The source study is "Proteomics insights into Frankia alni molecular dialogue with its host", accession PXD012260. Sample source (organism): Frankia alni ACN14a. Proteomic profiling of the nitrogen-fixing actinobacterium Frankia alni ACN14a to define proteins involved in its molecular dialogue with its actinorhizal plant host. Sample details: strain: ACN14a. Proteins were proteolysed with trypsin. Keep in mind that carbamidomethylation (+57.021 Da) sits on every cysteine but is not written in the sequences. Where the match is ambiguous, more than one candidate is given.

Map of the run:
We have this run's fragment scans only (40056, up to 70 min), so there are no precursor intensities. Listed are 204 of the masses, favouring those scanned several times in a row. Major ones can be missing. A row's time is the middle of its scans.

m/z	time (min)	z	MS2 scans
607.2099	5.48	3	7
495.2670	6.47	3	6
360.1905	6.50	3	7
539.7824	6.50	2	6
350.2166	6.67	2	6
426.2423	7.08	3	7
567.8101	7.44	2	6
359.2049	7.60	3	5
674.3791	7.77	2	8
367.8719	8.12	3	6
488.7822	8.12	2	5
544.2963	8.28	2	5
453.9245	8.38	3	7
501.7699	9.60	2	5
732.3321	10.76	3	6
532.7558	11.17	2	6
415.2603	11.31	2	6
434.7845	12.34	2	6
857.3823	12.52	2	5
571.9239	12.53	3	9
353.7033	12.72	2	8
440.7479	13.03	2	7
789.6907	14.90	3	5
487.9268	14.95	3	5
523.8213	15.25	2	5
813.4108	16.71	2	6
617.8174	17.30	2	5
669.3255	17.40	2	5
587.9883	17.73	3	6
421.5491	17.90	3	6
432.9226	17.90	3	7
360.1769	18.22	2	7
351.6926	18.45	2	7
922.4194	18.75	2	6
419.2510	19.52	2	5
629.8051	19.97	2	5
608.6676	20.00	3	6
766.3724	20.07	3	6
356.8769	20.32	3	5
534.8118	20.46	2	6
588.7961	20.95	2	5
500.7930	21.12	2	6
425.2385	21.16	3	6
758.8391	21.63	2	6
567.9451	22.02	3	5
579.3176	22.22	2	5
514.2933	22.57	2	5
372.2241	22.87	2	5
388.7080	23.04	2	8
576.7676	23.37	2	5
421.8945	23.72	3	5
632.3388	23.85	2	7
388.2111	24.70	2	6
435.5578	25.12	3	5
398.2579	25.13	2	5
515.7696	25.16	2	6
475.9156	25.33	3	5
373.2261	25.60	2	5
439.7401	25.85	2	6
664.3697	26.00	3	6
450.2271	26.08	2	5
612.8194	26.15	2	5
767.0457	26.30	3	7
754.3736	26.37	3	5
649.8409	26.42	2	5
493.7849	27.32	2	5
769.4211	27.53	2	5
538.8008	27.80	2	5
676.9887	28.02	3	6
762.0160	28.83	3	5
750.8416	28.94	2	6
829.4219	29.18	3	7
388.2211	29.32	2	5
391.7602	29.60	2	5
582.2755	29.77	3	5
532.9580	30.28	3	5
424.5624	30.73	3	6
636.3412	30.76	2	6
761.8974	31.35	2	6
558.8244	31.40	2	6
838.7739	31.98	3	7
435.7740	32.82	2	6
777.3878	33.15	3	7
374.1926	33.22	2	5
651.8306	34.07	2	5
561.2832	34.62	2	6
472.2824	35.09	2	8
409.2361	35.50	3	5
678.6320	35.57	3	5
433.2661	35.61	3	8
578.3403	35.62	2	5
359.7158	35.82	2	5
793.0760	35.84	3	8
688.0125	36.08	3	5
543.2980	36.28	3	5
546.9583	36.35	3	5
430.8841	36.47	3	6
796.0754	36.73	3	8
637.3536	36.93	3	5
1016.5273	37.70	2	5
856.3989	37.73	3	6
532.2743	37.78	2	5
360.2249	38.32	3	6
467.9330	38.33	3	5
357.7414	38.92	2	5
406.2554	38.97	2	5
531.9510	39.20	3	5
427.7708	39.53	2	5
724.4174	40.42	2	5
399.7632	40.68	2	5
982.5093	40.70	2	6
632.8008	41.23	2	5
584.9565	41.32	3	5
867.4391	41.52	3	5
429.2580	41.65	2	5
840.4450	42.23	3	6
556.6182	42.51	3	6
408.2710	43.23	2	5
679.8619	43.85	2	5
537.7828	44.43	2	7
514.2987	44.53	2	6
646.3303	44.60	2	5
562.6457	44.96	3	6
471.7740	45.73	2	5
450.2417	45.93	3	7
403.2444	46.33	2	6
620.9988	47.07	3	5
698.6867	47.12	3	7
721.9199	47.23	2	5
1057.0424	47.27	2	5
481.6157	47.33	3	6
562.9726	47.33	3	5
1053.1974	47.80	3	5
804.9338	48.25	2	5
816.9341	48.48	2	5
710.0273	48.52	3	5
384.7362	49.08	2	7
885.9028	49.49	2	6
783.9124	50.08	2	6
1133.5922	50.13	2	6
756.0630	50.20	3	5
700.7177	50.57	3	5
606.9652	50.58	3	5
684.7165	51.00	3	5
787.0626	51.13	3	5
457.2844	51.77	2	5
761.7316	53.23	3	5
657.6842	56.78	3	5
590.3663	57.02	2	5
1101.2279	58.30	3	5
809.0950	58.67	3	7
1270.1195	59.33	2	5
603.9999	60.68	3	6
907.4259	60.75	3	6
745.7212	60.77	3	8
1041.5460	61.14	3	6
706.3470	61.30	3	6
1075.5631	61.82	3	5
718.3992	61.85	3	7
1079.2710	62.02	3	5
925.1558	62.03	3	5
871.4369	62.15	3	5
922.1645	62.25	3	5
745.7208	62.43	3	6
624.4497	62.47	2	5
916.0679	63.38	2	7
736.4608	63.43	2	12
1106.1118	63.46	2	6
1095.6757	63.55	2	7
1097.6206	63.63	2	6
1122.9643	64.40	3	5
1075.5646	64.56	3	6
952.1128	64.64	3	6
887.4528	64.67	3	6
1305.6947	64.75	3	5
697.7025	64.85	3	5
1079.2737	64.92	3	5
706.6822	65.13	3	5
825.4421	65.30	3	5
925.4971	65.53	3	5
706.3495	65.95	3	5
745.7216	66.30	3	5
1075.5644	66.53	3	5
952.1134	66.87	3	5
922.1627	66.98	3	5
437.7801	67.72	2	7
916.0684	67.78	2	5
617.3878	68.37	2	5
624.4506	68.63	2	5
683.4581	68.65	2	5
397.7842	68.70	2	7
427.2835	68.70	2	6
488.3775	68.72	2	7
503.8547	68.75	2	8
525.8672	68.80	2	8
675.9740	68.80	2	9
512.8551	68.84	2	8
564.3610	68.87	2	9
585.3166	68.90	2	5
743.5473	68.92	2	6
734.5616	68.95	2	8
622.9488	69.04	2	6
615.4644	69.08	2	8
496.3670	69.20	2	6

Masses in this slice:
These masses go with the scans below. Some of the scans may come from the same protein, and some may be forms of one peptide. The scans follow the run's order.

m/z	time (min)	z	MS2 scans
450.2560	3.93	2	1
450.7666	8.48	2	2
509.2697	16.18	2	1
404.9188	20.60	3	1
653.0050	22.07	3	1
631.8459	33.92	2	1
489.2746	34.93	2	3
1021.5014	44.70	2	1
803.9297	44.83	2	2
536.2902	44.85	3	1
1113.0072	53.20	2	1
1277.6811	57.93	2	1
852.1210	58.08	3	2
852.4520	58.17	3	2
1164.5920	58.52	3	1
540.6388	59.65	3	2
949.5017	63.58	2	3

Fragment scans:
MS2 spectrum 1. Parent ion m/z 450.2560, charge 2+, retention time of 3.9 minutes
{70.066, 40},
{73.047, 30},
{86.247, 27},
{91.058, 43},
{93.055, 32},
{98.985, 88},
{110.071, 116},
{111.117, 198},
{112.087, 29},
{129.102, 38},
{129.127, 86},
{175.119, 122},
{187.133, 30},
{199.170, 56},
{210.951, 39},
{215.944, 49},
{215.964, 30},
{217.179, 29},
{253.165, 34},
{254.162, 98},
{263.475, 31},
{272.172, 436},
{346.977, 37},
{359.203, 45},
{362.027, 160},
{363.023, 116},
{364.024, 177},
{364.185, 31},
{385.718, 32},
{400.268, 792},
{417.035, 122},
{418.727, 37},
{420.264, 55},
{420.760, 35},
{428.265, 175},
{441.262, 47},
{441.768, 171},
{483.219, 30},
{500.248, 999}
Fragment annotation: no ion series assigned
Potential peptides: not identified

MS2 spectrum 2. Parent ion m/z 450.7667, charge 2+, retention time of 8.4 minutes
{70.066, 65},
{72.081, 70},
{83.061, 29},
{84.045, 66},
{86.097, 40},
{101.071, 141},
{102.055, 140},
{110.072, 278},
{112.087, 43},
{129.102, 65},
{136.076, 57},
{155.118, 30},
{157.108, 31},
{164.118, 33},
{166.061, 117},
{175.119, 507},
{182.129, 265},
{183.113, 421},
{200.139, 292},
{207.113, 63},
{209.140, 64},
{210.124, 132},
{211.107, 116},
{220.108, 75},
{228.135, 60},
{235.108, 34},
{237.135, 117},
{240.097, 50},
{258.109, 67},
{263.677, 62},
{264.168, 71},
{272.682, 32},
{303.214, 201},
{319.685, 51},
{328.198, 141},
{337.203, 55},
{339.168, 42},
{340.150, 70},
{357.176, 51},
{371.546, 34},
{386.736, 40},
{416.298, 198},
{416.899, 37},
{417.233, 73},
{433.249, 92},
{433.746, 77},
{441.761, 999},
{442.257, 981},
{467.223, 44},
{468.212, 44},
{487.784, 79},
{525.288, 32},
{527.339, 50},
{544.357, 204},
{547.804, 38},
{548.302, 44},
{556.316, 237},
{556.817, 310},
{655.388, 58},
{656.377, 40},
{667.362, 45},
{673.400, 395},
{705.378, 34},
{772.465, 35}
Fragment annotation:
- 175.12: y1 +R
- 303.21: y2 +K
- 416.30: y3 +I
- 544.36: y4 +Q
- 272.68: y4^2
- 673.40: y5 +E
- 337.20: y5^2
- 772.47: y6 +V
- 386.74: y6^2
- 228.14: b2 +QV
- 357.18: b3 +E
- 157.11: y1-H2O
- 264.17: y4-NH3^2
- 655.39: y5-H2O
- 656.38: y5-NH3
- 328.20: y5-H2O^2
- 210.12: b2-H2O
- 211.11: b2-NH3
- 339.17: b3-H2O
- 340.15: b3-NH3
- 467.22: b4-H2O
- 468.21: b4-NH3
- 101.07: a1
- 200.14: a2
- 441.76: p-H2O^2
- 442.26: p-NH3^2
- 240.10: internal-EQ-H2O
- 258.11: internal-EQ
- 72.08: V immonium
- 84.05: E-H2O immonium
- 86.10: L/I immonium
- 102.06: E immonium
- 112.09: R-NH3 immonium
Potential peptides:
1. QVEQIKR	0.99
From: Large ribosomal subunit protein bL9 (rplI, Q0RAR7)

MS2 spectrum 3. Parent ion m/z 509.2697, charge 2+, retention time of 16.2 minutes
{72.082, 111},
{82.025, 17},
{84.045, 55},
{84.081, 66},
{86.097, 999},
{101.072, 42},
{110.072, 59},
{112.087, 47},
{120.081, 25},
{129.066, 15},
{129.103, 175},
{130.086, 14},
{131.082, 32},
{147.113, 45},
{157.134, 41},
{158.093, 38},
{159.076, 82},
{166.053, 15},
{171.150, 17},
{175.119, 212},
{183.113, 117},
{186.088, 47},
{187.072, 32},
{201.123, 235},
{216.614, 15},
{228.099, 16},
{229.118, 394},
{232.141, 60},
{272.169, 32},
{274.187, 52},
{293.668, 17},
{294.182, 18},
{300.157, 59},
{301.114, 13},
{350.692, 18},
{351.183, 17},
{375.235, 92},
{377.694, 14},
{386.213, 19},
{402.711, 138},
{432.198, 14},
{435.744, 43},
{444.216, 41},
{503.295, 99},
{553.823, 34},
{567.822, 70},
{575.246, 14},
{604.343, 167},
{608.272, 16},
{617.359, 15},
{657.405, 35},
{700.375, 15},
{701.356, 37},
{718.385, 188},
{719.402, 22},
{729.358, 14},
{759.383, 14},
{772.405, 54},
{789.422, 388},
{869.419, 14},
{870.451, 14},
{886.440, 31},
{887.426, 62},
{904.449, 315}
Fragment annotation:
- 175.12: y1 +R
- 274.19: y2 +V
- 375.24: y3 +T
- 503.30: y4 +Q
- 604.34: y5 +T
- 718.39: y6 +N
- 789.42: y7 +A
- 904.45: y8 +D
- 229.12: b2 +ID
- 300.16: b3 +A
- 158.09: y1-NH3
- 293.67: y5-H2O^2
- 700.38: y6-H2O
- 701.36: y6-NH3
- 350.69: y6-H2O^2
- 351.18: y6-NH3^2
- 386.21: y7-H2O^2
- 886.44: y8-H2O
- 887.43: y8-NH3
- 444.22: y8-NH3^2
- 201.12: a2
- 159.08: internal-DA-CO
- 186.09: internal-AN
- 187.07: internal-DA
- 301.11: internal-DAN
- 72.08: V immonium
- 84.05: Q-NH3 immonium
- 86.10: L/I immonium
- 101.07: Q immonium
- 112.09: R-NH3 immonium
Potential peptides:
1. IDANTQTVR	0.99
From: Cytotoxic translational repressor of toxin-antitoxin stability system (FRAAL5060, Q0RFP1)

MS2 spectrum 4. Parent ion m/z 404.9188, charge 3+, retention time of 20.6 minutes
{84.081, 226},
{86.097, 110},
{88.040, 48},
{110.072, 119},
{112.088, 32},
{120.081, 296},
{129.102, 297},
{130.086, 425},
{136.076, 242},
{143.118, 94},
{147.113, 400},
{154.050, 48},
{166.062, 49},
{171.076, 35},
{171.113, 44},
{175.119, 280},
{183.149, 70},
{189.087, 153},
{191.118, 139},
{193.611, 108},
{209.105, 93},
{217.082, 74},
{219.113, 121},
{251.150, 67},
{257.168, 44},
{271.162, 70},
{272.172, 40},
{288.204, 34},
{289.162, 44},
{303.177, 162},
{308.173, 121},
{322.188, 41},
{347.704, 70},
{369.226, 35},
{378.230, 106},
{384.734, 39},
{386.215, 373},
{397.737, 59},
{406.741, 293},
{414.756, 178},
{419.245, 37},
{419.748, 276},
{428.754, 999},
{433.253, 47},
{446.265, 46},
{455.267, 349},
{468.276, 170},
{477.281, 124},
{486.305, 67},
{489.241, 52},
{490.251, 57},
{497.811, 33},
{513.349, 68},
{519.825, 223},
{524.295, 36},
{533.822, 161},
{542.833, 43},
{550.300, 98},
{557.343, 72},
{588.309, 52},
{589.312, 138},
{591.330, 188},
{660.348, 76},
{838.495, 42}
Fragment annotation:
- 147.11: y1 +K
- 271.16: b4^2
- 378.23: b6^2 +LT
- 428.75: b7^2 +T
- 477.28: b8^2 +P
- 533.82: b9^2 +I
- 129.10: y1-H2O
- 130.09: y1-NH3
- 524.30: b4-NH3
- 369.23: b6-H2O^2
- 838.50: b7-H2O
- 419.75: b7-H2O^2
- 468.28: b8-H2O^2
- 84.08: K-NH3 immonium
- 86.10: L/I immonium
- 112.09: R-NH3 immonium
Potential peptides:
1. RRVELTTPIK	0.99
From: Large ribosomal subunit protein bL9 (rplI, Q0RAR7)

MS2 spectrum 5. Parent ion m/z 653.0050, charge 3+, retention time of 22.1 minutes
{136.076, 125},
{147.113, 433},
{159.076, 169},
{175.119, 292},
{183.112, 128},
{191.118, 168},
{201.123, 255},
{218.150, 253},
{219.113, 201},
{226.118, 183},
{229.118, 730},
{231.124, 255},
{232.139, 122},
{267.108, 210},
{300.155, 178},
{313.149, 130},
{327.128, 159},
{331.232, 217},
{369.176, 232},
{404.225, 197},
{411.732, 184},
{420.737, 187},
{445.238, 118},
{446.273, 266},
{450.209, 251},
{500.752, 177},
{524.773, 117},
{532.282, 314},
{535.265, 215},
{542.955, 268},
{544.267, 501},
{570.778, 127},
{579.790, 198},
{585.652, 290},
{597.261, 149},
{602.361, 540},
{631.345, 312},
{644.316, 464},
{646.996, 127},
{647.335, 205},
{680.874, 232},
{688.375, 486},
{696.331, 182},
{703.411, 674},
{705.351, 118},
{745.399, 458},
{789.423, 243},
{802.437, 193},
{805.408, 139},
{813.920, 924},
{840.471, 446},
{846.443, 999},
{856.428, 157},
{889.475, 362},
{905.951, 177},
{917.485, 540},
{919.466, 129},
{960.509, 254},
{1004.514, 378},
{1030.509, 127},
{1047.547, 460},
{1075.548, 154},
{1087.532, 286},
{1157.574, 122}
Fragment annotation:
- 147.11: y1 +K
- 218.15: y2 +A
- 331.23: y3 +L
- 602.36: y5 +RD
- 802.44: y7 +AE
- 889.48: y8 +S
- 445.24: y8^2
- 960.51: y9 +A
- 1047.55: y10 +S
- 631.35: y12^2 +TL
- 680.87: y13^2 +V
- 745.40: y14^2 +E
- 813.92: y15^2 +H
- 542.96: y15^3
- 585.65: y16^3 +K
- 597.26: b5
- 696.33: b6 +V
- 905.95: b17^2
- 201.12: y2-NH3
- 1030.51: y10-NH3
- 805.41: y15-NH3^2
- 313.15: b3-H2O
- 450.21: b4-H2O
- 647.00: p-H2O^3
- 647.34: p-NH3^3
- 300.16: internal-DLA
Potential peptides:
1. SDKHEVTLSASAERDLAK	0.99
From: Cytotoxic translational repressor of toxin-antitoxin stability system (FRAAL5060, Q0RFP1)
Probably co-isolated: FASCHTGVGLTR, 2+, precursor 653.32. Ions: y1 175.12, b2 219.11, y4 446.27, y7 703.41, y8 840.47, y10 1087.53

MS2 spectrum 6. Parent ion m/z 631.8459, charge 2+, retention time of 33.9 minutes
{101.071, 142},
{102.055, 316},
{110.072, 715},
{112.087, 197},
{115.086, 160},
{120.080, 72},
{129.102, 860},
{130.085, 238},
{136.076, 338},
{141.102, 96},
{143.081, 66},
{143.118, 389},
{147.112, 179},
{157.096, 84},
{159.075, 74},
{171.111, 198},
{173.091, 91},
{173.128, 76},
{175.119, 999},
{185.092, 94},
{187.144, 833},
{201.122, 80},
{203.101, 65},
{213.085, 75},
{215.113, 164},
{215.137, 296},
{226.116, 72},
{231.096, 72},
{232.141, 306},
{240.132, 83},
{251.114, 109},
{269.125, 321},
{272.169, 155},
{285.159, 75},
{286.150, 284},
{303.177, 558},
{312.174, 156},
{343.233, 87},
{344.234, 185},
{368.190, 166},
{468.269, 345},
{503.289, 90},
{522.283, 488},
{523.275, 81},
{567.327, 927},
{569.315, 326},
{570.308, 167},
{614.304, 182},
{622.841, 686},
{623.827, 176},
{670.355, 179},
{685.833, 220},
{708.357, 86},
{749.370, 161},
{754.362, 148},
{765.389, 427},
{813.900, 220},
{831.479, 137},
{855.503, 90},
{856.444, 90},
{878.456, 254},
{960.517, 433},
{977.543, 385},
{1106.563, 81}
Fragment annotation:
- 175.12: y1 +R
- 232.14: y2 +G
- 303.18: y3 +A
- 765.39: y7
- 977.54: y9 +VL
- 567.33: y10^2 +R
- 286.15: b2 +ER
- 831.48: b7
- 960.52: b8 +E
- 215.11: y2-NH3
- 269.13: b2-NH3
- 368.19: b3-NH3
- 102.06: a1
- 622.84: p-H2O^2
- 143.12: internal-LG-CO
- 171.11: internal-LG
- 112.09: R-NH3 immonium
- 136.08: Y immonium
Potential peptides:
1. ERVLGYIEAGR	0.99
From: Aldehyde dehydrogenase (FRAAL3552, Q0RJW5)

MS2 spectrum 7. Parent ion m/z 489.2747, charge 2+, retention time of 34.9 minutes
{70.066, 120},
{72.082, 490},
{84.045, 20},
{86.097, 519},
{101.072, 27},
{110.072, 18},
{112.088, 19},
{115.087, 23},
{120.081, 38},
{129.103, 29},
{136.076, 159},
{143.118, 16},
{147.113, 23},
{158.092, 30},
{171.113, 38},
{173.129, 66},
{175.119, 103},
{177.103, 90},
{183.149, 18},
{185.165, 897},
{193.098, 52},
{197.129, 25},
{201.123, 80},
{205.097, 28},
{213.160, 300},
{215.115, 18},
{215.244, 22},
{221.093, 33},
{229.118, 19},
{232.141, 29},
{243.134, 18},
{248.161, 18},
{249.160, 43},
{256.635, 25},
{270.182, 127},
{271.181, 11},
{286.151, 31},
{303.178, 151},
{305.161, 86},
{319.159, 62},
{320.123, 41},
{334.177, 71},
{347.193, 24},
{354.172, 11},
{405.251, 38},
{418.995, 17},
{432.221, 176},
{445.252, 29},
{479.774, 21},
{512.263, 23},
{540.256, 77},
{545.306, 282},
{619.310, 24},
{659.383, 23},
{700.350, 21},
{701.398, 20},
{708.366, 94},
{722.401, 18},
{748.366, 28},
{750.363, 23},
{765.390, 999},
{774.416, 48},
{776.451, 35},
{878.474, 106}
Against scan 6, the neutral mass is about 285.14 Da lighter. Recurring here: scan 6's y1, y2, y3 and y7.
Fragment annotation:
- 175.12: y1 +R
- 232.14: y2 +G
- 303.18: y3 +A
- 432.22: y4 +E
- 545.31: y5 +I
- 708.37: y6 +Y
- 765.39: y7 +G
- 878.47: y8 +L
- 213.16: b2 +VL
- 270.18: b3 +G
- 158.09: y1-NH3
- 215.12: y2-NH3
- 286.15: y3-NH3
- 748.37: y7-NH3
- 185.17: a2
- 143.12: internal-LG-CO
- 171.11: internal-LG
- 193.10: internal-GY-CO
- 221.09: internal-GY
- 243.13: internal-IE
- 334.18: internal-LGY
- 72.08: V immonium
- 84.05: E-H2O immonium
- 86.10: L/I immonium
- 112.09: R-NH3 immonium
- 136.08: Y immonium
Potential peptides:
1. VLGYIEAGR	0.99
From: Aldehyde dehydrogenase (FRAAL3552, Q0RJW5)

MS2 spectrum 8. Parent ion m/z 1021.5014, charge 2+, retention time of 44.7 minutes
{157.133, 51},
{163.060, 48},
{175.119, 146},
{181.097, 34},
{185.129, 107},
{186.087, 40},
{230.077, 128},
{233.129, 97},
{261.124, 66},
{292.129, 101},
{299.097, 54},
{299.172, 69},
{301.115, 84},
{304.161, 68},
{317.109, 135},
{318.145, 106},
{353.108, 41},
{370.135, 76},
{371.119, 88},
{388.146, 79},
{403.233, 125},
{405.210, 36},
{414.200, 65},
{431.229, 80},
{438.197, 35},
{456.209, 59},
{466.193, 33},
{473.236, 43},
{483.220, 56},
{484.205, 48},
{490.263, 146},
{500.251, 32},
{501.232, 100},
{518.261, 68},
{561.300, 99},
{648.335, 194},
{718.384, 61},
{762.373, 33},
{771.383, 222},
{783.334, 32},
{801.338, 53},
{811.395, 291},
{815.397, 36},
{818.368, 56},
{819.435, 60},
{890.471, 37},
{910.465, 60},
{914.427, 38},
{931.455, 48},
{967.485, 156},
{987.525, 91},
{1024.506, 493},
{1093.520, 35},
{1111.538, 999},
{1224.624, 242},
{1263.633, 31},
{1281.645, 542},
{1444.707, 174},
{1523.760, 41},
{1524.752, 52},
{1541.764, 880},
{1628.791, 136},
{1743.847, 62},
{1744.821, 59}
Fragment annotation:
- 175.12: y1 +R
- 304.16: y2 +E
- 403.23: y3 +V
- 490.26: y4 +S
- 561.30: y5 +A
- 648.34: y6 +S
- 811.40: y7 +Y
- 910.47: y8 +V
- 967.49: y9 +G
- 1024.51: y10 +G
- 1111.54: y11 +S
- 1224.62: y12 +L
- 1281.65: y13 +G
- 1444.71: y14 +Y
- 1541.76: y15 +P
- 771.38: y15^2
- 1628.79: y16 +S
- 185.13: b2 +IA
- 299.17: b3 +N
- 414.20: b4 +D
- 501.23: b5 +S
- 818.37: b8 +PYG
- 931.46: b9 +L
- 473.24: y4-NH3
- 1093.52: y11-H2O
- 1263.63: y13-H2O
- 1523.76: y15-H2O
- 762.37: y15-H2O^2
- 483.22: b5-H2O
- 484.21: b5-NH3
- 801.34: b8-NH3
- 914.43: b9-NH3
- 157.13: a2
- 186.09: internal-AN
- 230.08: internal-ND
- 233.13: internal-PY-CO
- 261.12: internal-PY
- 299.10: internal-NDS-H2O
- 301.12: internal-AND
- 317.11: internal-NDS
- 318.15: internal-PYG
- 388.15: internal-ANDS
- 431.23: internal-PYGL
- 518.26: internal-PYGLS
- 1524.75: y15-H2O isotope
Potential peptides:
1. IANDSPYGLSGGVYSASVER	0.90
From: Aldehyde dehydrogenase (FRAAL3552, Q0RJW5)

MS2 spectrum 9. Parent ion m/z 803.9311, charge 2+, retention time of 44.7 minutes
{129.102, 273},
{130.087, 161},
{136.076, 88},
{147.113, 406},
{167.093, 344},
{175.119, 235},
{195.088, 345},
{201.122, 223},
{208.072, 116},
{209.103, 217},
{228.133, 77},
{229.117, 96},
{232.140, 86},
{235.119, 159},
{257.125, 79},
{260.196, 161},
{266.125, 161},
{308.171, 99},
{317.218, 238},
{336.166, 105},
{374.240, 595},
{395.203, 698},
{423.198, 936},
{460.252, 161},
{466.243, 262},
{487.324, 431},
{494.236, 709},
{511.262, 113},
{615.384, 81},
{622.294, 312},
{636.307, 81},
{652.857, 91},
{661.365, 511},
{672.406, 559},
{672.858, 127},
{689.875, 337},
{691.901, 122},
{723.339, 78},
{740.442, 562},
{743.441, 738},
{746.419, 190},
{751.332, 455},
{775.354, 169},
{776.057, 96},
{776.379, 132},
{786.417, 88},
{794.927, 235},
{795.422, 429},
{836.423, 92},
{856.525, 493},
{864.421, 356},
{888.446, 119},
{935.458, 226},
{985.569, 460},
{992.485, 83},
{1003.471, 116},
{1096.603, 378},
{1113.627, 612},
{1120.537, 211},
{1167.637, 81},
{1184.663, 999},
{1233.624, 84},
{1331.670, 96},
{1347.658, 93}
Fragment annotation:
- 147.11: y1 +K
- 260.20: y2 +L
- 317.22: y3 +G
- 374.24: y4 +G
- 487.32: y5 +L
- 615.38: y6 +Q
- 672.41: y7 +G
- 743.44: y8 +A
- 856.53: y9 +I
- 985.57: y10 +E
- 1113.63: y11 +Q
- 1184.66: y12 +A
- 661.37: y13^2 +H
- 689.88: y14^2 +G
- 746.42: y15^2 +L
- 229.12: b2 +DL
- 423.20: b4 +GH
- 494.24: b5 +A
- 622.29: b6 +Q
- 751.33: b7 +E
- 864.42: b8 +I
- 935.46: b9 +A
- 992.49: b10 +G
- 1120.54: b11 +Q
- 1233.62: b12 +L
- 1347.66: b14 +GG
- 129.10: y1-H2O
- 130.09: y1-NH3
- 1096.60: y11-NH3
- 1167.64: y12-NH3
- 652.86: y13-NH3^2
- 201.12: a2
- 395.20: a4
- 466.24: a5
- 723.34: a7
- 836.42: a8
- 794.93: p-H2O^2
- 795.42: p-NH3^2
- 167.09: internal-GH-CO
- 195.09: internal-GH
- 209.10: internal-HA
- 228.13: internal-LGG
- 257.13: internal-AGQ
- 266.13: internal-GHA
- 308.17: internal-LGH
Potential peptides:
1. DLGHAQEIAGQLGGLK	0.99
From: Large ribosomal subunit protein bL9 (rplI, Q0RAR7)

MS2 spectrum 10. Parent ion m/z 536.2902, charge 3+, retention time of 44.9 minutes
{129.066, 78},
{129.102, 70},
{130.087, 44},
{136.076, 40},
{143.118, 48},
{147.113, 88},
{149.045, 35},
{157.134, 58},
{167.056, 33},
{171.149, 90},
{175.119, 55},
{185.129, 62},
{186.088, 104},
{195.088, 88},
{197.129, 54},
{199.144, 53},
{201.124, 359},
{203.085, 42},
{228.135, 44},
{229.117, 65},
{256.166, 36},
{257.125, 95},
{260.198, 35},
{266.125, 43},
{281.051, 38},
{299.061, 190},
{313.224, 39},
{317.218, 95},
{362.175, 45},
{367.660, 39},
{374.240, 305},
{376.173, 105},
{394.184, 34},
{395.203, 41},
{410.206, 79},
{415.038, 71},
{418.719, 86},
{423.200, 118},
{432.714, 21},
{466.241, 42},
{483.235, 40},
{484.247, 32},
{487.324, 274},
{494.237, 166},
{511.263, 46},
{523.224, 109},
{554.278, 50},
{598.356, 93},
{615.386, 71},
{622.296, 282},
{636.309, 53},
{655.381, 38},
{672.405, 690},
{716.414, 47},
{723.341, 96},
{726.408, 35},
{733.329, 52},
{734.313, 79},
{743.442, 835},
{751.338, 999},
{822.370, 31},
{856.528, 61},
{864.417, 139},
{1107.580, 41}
Same neutral mass as scan 9, in a different charge state and at about the same time. Shared peaks include that scan's y2, y3, y4, y5, y6, y7, y8 and y9.
Fragment annotation:
- 147.11: y1 +K
- 260.20: y2 +L
- 317.22: y3 +G
- 374.24: y4 +G
- 487.32: y5 +L
- 615.39: y6 +Q
- 672.41: y7 +G
- 743.44: y8 +A
- 856.53: y9 +I
- 229.12: b2 +DL
- 423.20: b4 +GH
- 494.24: b5 +A
- 622.30: b6 +Q
- 751.34: b7 +E
- 376.17: b7^2
- 864.42: b8 +I
- 432.71: b8^2
- 129.10: y1-H2O
- 130.09: y1-NH3
- 598.36: y6-NH3
- 655.38: y7-NH3
- 733.33: b7-H2O
- 734.31: b7-NH3
- 367.66: b7-NH3^2
- 201.12: a2
- 395.20: a4
- 466.24: a5
- 723.34: a7
- 129.07: internal-AG
- 157.13: internal-IA-CO
- 185.13: internal-IA
- 186.09: internal-GQ
- 195.09: internal-GH
- 228.14: internal-LGG
- 257.13: internal-AGQ
- 266.13: internal-GHA
- 394.18: internal-GHAQ
Potential peptides:
1. DLGHAQEIAGQLGGLK	0.99
From: Large ribosomal subunit protein bL9 (rplI, Q0RAR7)

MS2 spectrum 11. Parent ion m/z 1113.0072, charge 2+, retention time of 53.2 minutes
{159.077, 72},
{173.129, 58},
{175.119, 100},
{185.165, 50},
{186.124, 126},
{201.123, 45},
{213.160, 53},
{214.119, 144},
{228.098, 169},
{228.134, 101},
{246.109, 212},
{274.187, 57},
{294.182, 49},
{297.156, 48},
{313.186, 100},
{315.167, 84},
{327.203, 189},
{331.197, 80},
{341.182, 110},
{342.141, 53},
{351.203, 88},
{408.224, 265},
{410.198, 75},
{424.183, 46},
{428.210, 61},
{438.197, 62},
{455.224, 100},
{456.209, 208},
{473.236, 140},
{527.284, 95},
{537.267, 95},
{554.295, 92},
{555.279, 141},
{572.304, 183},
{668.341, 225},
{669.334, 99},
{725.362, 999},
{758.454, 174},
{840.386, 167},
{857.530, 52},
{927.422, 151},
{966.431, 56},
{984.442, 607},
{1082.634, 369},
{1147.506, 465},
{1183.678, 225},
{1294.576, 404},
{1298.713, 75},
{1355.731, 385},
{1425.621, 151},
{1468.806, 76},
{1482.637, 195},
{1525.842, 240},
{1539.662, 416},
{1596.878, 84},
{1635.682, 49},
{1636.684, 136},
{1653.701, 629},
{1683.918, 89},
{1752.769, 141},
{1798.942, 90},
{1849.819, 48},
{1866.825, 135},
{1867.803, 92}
Fragment annotation:
- 294.18: y2 +FK
- 351.20: y3 +G
- 408.22: y4 +G
- 668.34: y6 +PY
- 725.36: y7 +G
- 840.39: y8 +D
- 927.42: y9 +S
- 984.44: y10 +G
- 1147.51: y11 +Y
- 1294.58: y12 +F
- 1425.62: y13 +M
- 1482.64: y14 +G
- 1539.66: y15 +G
- 1653.70: y16 +N
- 1752.77: y17 +V
- 1866.83: y18 +N
- 159.08: b2 +TG
- 246.11: b3 +S
- 473.24: b5 +IN
- 572.30: b6 +V
- 966.43: y10-H2O
- 1635.68: y16-H2O
- 228.10: b3-H2O
- 341.18: b4-H2O
- 455.22: b5-H2O
- 456.21: b5-NH3
- 554.30: b6-H2O
- 555.28: b6-NH3
- 173.13: internal-SI-CO
- 186.12: internal-NV-CO
- 201.12: internal-SI
- 214.12: internal-NV
- 228.13: internal-IN
- 297.16: internal-SIN-H2O
- 315.17: internal-SIN
- 327.20: internal-INV
Potential peptides:
1. TGSINVNGGMFYGSDGPYGGFK	0.99
From: Aldehyde dehydrogenase (FRAAL3552, Q0RJW5)

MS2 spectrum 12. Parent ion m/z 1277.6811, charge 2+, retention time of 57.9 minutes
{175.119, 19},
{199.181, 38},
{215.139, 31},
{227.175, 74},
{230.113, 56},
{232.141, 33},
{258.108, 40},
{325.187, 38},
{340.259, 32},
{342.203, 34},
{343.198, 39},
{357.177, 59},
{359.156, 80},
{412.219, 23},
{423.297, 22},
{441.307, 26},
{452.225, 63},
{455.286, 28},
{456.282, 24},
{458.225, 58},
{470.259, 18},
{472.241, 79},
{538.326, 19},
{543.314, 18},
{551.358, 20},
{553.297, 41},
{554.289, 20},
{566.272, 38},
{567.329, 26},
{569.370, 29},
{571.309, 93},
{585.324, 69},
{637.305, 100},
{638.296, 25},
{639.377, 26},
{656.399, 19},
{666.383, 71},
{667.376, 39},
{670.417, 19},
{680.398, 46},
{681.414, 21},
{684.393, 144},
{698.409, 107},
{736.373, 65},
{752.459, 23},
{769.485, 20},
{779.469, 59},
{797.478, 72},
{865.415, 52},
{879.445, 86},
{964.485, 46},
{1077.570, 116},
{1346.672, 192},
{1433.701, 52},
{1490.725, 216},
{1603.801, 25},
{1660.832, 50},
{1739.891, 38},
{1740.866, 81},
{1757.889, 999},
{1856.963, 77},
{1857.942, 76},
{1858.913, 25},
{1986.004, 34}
Fragment annotation:
- 175.12: y1 +R
- 232.14: y2 +G
- 452.23: y4 +GY
- 566.27: y5 +N
- 637.31: y6 +A
- 736.37: y7 +V
- 865.42: y8 +E
- 964.49: y9 +V
- 1077.57: y10 +I
- 1346.67: y13 +PGD
- 1433.70: y14 +S
- 1490.73: y15 +G
- 1603.80: y16 +L
- 1660.83: y17 +G
- 1757.89: y18 +P
- 879.45: y18^2
- 1856.96: y19 +V
- 1986.00: y20 +E
- 227.18: b2 +LI
- 340.26: b3 +L
- 441.31: b4 +T
- 569.37: b5 +Q
- 698.41: b6 +E
- 797.48: b7 +V
- 1740.87: y18-NH3
- 423.30: b4-H2O
- 551.36: b5-H2O
- 680.40: b6-H2O
- 779.47: b7-H2O
- 199.18: a2
- 670.42: a6
- 769.49: a7
- 215.14: internal-LT
- 230.11: internal-TQ
- 258.11: internal-QE
- 325.19: internal-PGLG
- 342.20: internal-IVE
- 343.20: internal-LTQ
- 357.18: internal-QEV
- 359.16: internal-TQE
- 412.22: internal-PGLGS
- 456.28: internal-ILTQ
- 458.23: internal-TQEV
- 472.24: internal-LTQE
Potential peptides:
1. LILTQEVPGLGSPGDIVEVANGYGR	0.99
From: Large ribosomal subunit protein bL9 (rplI, Q0RAR7)

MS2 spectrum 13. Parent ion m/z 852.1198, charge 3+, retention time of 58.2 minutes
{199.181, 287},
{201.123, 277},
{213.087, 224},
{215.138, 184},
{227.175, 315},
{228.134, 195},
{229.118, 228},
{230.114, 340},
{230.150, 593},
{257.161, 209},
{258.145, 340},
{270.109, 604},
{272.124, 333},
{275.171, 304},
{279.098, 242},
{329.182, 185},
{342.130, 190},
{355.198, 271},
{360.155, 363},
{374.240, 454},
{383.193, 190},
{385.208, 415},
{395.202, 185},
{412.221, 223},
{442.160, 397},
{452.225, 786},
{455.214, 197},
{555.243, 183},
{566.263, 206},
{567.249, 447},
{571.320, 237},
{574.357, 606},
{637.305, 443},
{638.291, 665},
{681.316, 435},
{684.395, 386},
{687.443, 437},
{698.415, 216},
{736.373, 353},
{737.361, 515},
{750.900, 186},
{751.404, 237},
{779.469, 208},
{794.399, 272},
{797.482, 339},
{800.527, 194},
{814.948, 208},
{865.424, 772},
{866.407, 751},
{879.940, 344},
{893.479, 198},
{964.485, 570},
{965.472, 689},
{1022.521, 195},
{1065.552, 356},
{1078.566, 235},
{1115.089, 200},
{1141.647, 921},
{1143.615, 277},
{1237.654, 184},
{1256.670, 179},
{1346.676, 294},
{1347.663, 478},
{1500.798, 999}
The same neutral mass as scan 12, in a different charge state and at about the same time. The peaks in common include scan 12's b7, y4, y5, y6, y7, y8, y9 and y13.
Fragment annotation:
- 395.20: y3 +YGR
- 452.23: y4 +G
- 566.26: y5 +N
- 637.31: y6 +A
- 736.37: y7 +V
- 865.42: y8 +E
- 964.49: y9 +V
- 1346.68: y13
- 227.18: b2 +LI
- 698.42: b6
- 797.48: b7 +V
- 737.36: y15-NH3^2
- 779.47: b7-H2O
- 199.18: a2
- 228.13: internal-GLG
- 258.15: internal-LGS
- 270.11: internal-PGD
- 355.20: internal-LGSP
- 383.19: internal-EVPG
- 385.21: internal-GDIV
- 412.22: internal-PGLGS
Potential peptides:
1. LILTQEVPGLGSPGDIVEVANGYGR	0.90
From: Large ribosomal subunit protein bL9 (rplI, Q0RAR7)

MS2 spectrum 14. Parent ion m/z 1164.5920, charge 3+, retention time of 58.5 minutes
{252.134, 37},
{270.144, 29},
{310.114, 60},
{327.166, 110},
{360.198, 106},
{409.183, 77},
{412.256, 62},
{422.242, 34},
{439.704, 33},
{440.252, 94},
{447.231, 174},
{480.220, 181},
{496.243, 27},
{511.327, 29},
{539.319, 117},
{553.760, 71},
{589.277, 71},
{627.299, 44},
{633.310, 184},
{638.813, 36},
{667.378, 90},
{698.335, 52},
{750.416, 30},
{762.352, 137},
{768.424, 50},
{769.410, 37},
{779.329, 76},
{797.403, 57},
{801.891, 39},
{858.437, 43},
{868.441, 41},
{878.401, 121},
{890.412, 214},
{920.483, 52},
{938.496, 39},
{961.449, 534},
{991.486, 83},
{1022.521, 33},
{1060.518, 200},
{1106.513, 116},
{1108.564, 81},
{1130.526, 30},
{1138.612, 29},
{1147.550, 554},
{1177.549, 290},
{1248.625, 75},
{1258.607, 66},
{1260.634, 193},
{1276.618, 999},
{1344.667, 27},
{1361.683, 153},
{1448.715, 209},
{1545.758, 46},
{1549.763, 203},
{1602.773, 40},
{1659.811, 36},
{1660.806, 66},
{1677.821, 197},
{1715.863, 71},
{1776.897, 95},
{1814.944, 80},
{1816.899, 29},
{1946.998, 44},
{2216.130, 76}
Fragment annotation:
- 360.20: y3 +GQR
- 447.23: y4 +S
- 633.31: y5 +W
- 762.35: y6 +E
- 890.41: y7 +Q
- 961.45: y8 +A
- 1060.52: y9 +V
- 1147.55: y10 +S
- 1260.63: y11 +L
- 1361.68: y12 +T
- 1448.72: y13 +S
- 1549.76: y14 +T
- 1677.82: y15 +Q
- 1776.90: y16 +V
- 1947.00: y18 +GL
- 2216.13: y21 +PTA
- 1108.56: y21^2
- 310.11: b3 +DGH
- 409.18: b4 +V
- 480.22: b5 +A
- 779.33: b8 +PSD
- 878.40: b9 +V
- 439.70: b9^2
- 991.49: b10 +L
- 496.24: b10^2
- 1106.51: b11 +D
- 553.76: b11^2
- 1177.55: b12 +A
- 589.28: b12^2
- 1276.62: b13 +V
- 638.81: b13^2
- 1545.76: b16 +PTA
- 1602.77: b17 +G
- 801.89: b17^2
- 1715.86: b18 +L
- 858.44: b18^2
- 1814.94: b19 +V
- 1022.52: b21^2 +QT
- 1130.53: y10-NH3
- 1344.67: y12-NH3
- 1659.81: y15-H2O
- 1660.81: y15-NH3
- 1258.61: b13-H2O
- 1248.63: a13
- 252.13: internal-PTA-H2O
- 270.14: internal-PTA
- 327.17: internal-PTAG
- 440.25: internal-PTAGL
- 539.32: internal-PTAGLV
- 627.30: internal-PSDVLD
Potential peptides:
1. DGHVAPSDVLDAVPTAGLVQTSTLSVAQEWSGQR	0.90
From: DUF3052 domain-containing protein (FRAAL5048, Q0RFQ3)

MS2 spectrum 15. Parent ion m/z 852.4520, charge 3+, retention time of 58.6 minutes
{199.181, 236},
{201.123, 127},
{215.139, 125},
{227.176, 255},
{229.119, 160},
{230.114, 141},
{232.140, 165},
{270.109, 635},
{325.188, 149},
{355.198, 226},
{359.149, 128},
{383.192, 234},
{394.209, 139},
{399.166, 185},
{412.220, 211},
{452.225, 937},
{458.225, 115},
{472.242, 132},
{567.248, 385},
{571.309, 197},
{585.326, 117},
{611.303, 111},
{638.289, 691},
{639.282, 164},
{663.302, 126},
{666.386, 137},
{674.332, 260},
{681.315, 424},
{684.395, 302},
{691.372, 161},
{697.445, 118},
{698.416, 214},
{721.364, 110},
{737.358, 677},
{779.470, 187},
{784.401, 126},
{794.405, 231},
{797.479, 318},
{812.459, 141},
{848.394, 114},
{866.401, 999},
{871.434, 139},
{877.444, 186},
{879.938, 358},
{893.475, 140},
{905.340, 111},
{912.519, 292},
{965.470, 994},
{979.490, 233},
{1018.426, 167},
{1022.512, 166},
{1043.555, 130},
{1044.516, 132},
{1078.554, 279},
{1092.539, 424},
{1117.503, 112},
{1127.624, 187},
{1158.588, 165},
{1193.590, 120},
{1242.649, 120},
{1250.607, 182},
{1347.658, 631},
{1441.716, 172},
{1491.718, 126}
Relative to scan 12, the neutral mass is about 0.99 Da heavier. Shared peaks include scan 12's b2, b6, b7, y2 and y4. Moved by the same mass: scan 12's y5 to 567.25, y6 to 638.29, y7 to 737.36, y8 to 866.40, y9 to 965.47.
Fragment annotation:
- 232.14: y2 +GR
- 452.23: y4 +GY
- 567.25: y5 +N(+0.98)
- 638.29: y6 +A
- 737.36: y7 +V
- 866.40: y8 +E
- 965.47: y9 +V
- 1078.55: y10 +I
- 1193.59: y11 +D
- 1250.61: y12 +G
- 1347.66: y13 +P
- 674.33: y13^2
- 1491.72: y15 +GS
- 879.94: y18^2 +PGL
- 227.18: b2 +LI
- 698.42: b6
- 797.48: b7 +V
- 848.39: y8-H2O
- 779.47: b7-H2O
- 199.18: a2
- 201.12: internal-EV-CO
- 215.14: internal-LT
- 229.12: internal-EV
- 230.11: internal-TQ
- 270.11: internal-PGD
- 325.19: internal-PGLG
- 355.20: internal-LGSP
- 383.19: internal-EVPG
- 412.22: internal-PGLGS
- 458.23: internal-TQEV
- 472.24: internal-LTQE
- 611.30: internal-PGDIVE
Potential peptides:
1. LILTQEVPGLGSPGDIVEVAN(+0.98)GYGR	0.99
From: Large ribosomal subunit protein bL9 (rplI, Q0RAR7)

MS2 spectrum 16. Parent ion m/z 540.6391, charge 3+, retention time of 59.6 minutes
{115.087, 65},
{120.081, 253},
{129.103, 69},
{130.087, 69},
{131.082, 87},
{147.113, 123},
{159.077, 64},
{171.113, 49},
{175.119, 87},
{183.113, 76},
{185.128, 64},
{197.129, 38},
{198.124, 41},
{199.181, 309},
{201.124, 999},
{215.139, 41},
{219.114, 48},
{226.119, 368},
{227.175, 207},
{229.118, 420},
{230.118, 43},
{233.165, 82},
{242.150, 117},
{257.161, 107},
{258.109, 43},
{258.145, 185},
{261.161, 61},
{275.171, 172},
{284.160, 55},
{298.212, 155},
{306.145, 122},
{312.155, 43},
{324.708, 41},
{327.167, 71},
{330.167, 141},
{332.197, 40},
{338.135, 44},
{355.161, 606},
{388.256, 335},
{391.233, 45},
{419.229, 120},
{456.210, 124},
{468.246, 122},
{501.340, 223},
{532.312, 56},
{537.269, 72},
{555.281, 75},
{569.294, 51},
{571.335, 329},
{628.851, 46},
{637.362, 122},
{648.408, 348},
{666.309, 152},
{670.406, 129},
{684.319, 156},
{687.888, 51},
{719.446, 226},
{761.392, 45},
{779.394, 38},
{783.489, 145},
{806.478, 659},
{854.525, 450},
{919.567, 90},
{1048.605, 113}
Fragment annotation: no ion series assigned
Potential peptides: unidentified
Seems to contain ions of: LLALVPWLR, 2+, precursor 540.85. Ions: y1 175.12, b2 227.18, b3 298.21, y4 571.34, y5 670.41, y6 783.49, y7 854.53

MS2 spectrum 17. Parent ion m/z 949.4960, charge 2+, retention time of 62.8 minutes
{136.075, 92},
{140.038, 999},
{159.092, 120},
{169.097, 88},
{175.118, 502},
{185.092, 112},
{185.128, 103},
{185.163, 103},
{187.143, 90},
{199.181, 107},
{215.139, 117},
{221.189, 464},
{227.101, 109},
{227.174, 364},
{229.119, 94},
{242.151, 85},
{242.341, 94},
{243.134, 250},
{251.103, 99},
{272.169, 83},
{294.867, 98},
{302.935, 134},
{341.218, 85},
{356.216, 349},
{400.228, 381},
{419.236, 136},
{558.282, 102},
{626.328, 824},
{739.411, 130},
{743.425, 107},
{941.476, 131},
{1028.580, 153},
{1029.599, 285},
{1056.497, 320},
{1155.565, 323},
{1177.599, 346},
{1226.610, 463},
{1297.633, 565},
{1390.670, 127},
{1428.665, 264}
Fragment annotation: no ion series assigned
Potential peptides: unknown
Seems to contain ions of: LLELMAAVDDSIPEPQR, 2+, precursor 948.99. Ions: y1 175.12, b2 227.17, b3 356.22, y3 400.23, y5 626.33, y6 739.41, y9 1056.50, y10 1155.57, y12 1297.63

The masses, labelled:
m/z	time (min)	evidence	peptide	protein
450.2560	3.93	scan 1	unassigned	-
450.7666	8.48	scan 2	QVEQIKR	rplI
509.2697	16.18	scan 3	IDANTQTVR	Cytotoxic translational repressor of toxin-antitoxin stability system (Q0RFP1)
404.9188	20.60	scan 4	RRVELTTPIK	rplI
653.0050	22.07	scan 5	SDKHEVTLSASAERDLAK	Cytotoxic translational repressor of toxin-antitoxin stability system (Q0RFP1)
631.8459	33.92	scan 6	ERVLGYIEAGR	Aldehyde dehydrogenase (Q0RJW5)
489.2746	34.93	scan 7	VLGYIEAGR	Aldehyde dehydrogenase (Q0RJW5)
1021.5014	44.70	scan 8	IANDSPYGLSGGVYSASVER	Aldehyde dehydrogenase (Q0RJW5)
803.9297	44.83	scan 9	DLGHAQEIAGQLGGLK	rplI
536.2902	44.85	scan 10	DLGHAQEIAGQLGGLK	rplI
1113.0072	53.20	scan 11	TGSINVNGGMFYGSDGPYGGFK	Aldehyde dehydrogenase (Q0RJW5)
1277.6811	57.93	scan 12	LILTQEVPGLGSPGDIVEVANGYGR	rplI
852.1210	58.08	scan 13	LILTQEVPGLGSPGDIVEVANGYGR	rplI
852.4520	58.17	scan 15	LILTQEVPGLGSPGDIVEVAN(+0.98)GYGR	rplI
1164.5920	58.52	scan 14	DGHVAPSDVLDAVPTAGLVQTSTLSVAQEWSGQR	DUF3052 domain-containing protein (Q0RFQ3)
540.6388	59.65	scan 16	unassigned	-
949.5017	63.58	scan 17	unassigned	-

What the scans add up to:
- Scans 2, 4, 9, 10, 12, 13 and 15: 4 peptides of Large ribosomal subunit protein bL9 (rplI, Q0RAR7). These scans cover residues 3-27, 46-52, 61-76 and 113-122 of its 148 residues.
- Scans 3 and 5: 2 peptides of Cytotoxic translational repressor of toxin-antitoxin stability system (FRAAL5060, Q0RFP1). These scans cover residues 2-19 and 68-76 of its 105 residues.
- Scans 6, 7, 8 and 11: 4 peptides of Aldehyde dehydrogenase (FRAAL3552, Q0RJW5). These scans cover residues 352-362, 422-441 and 451-472 of its 499 residues.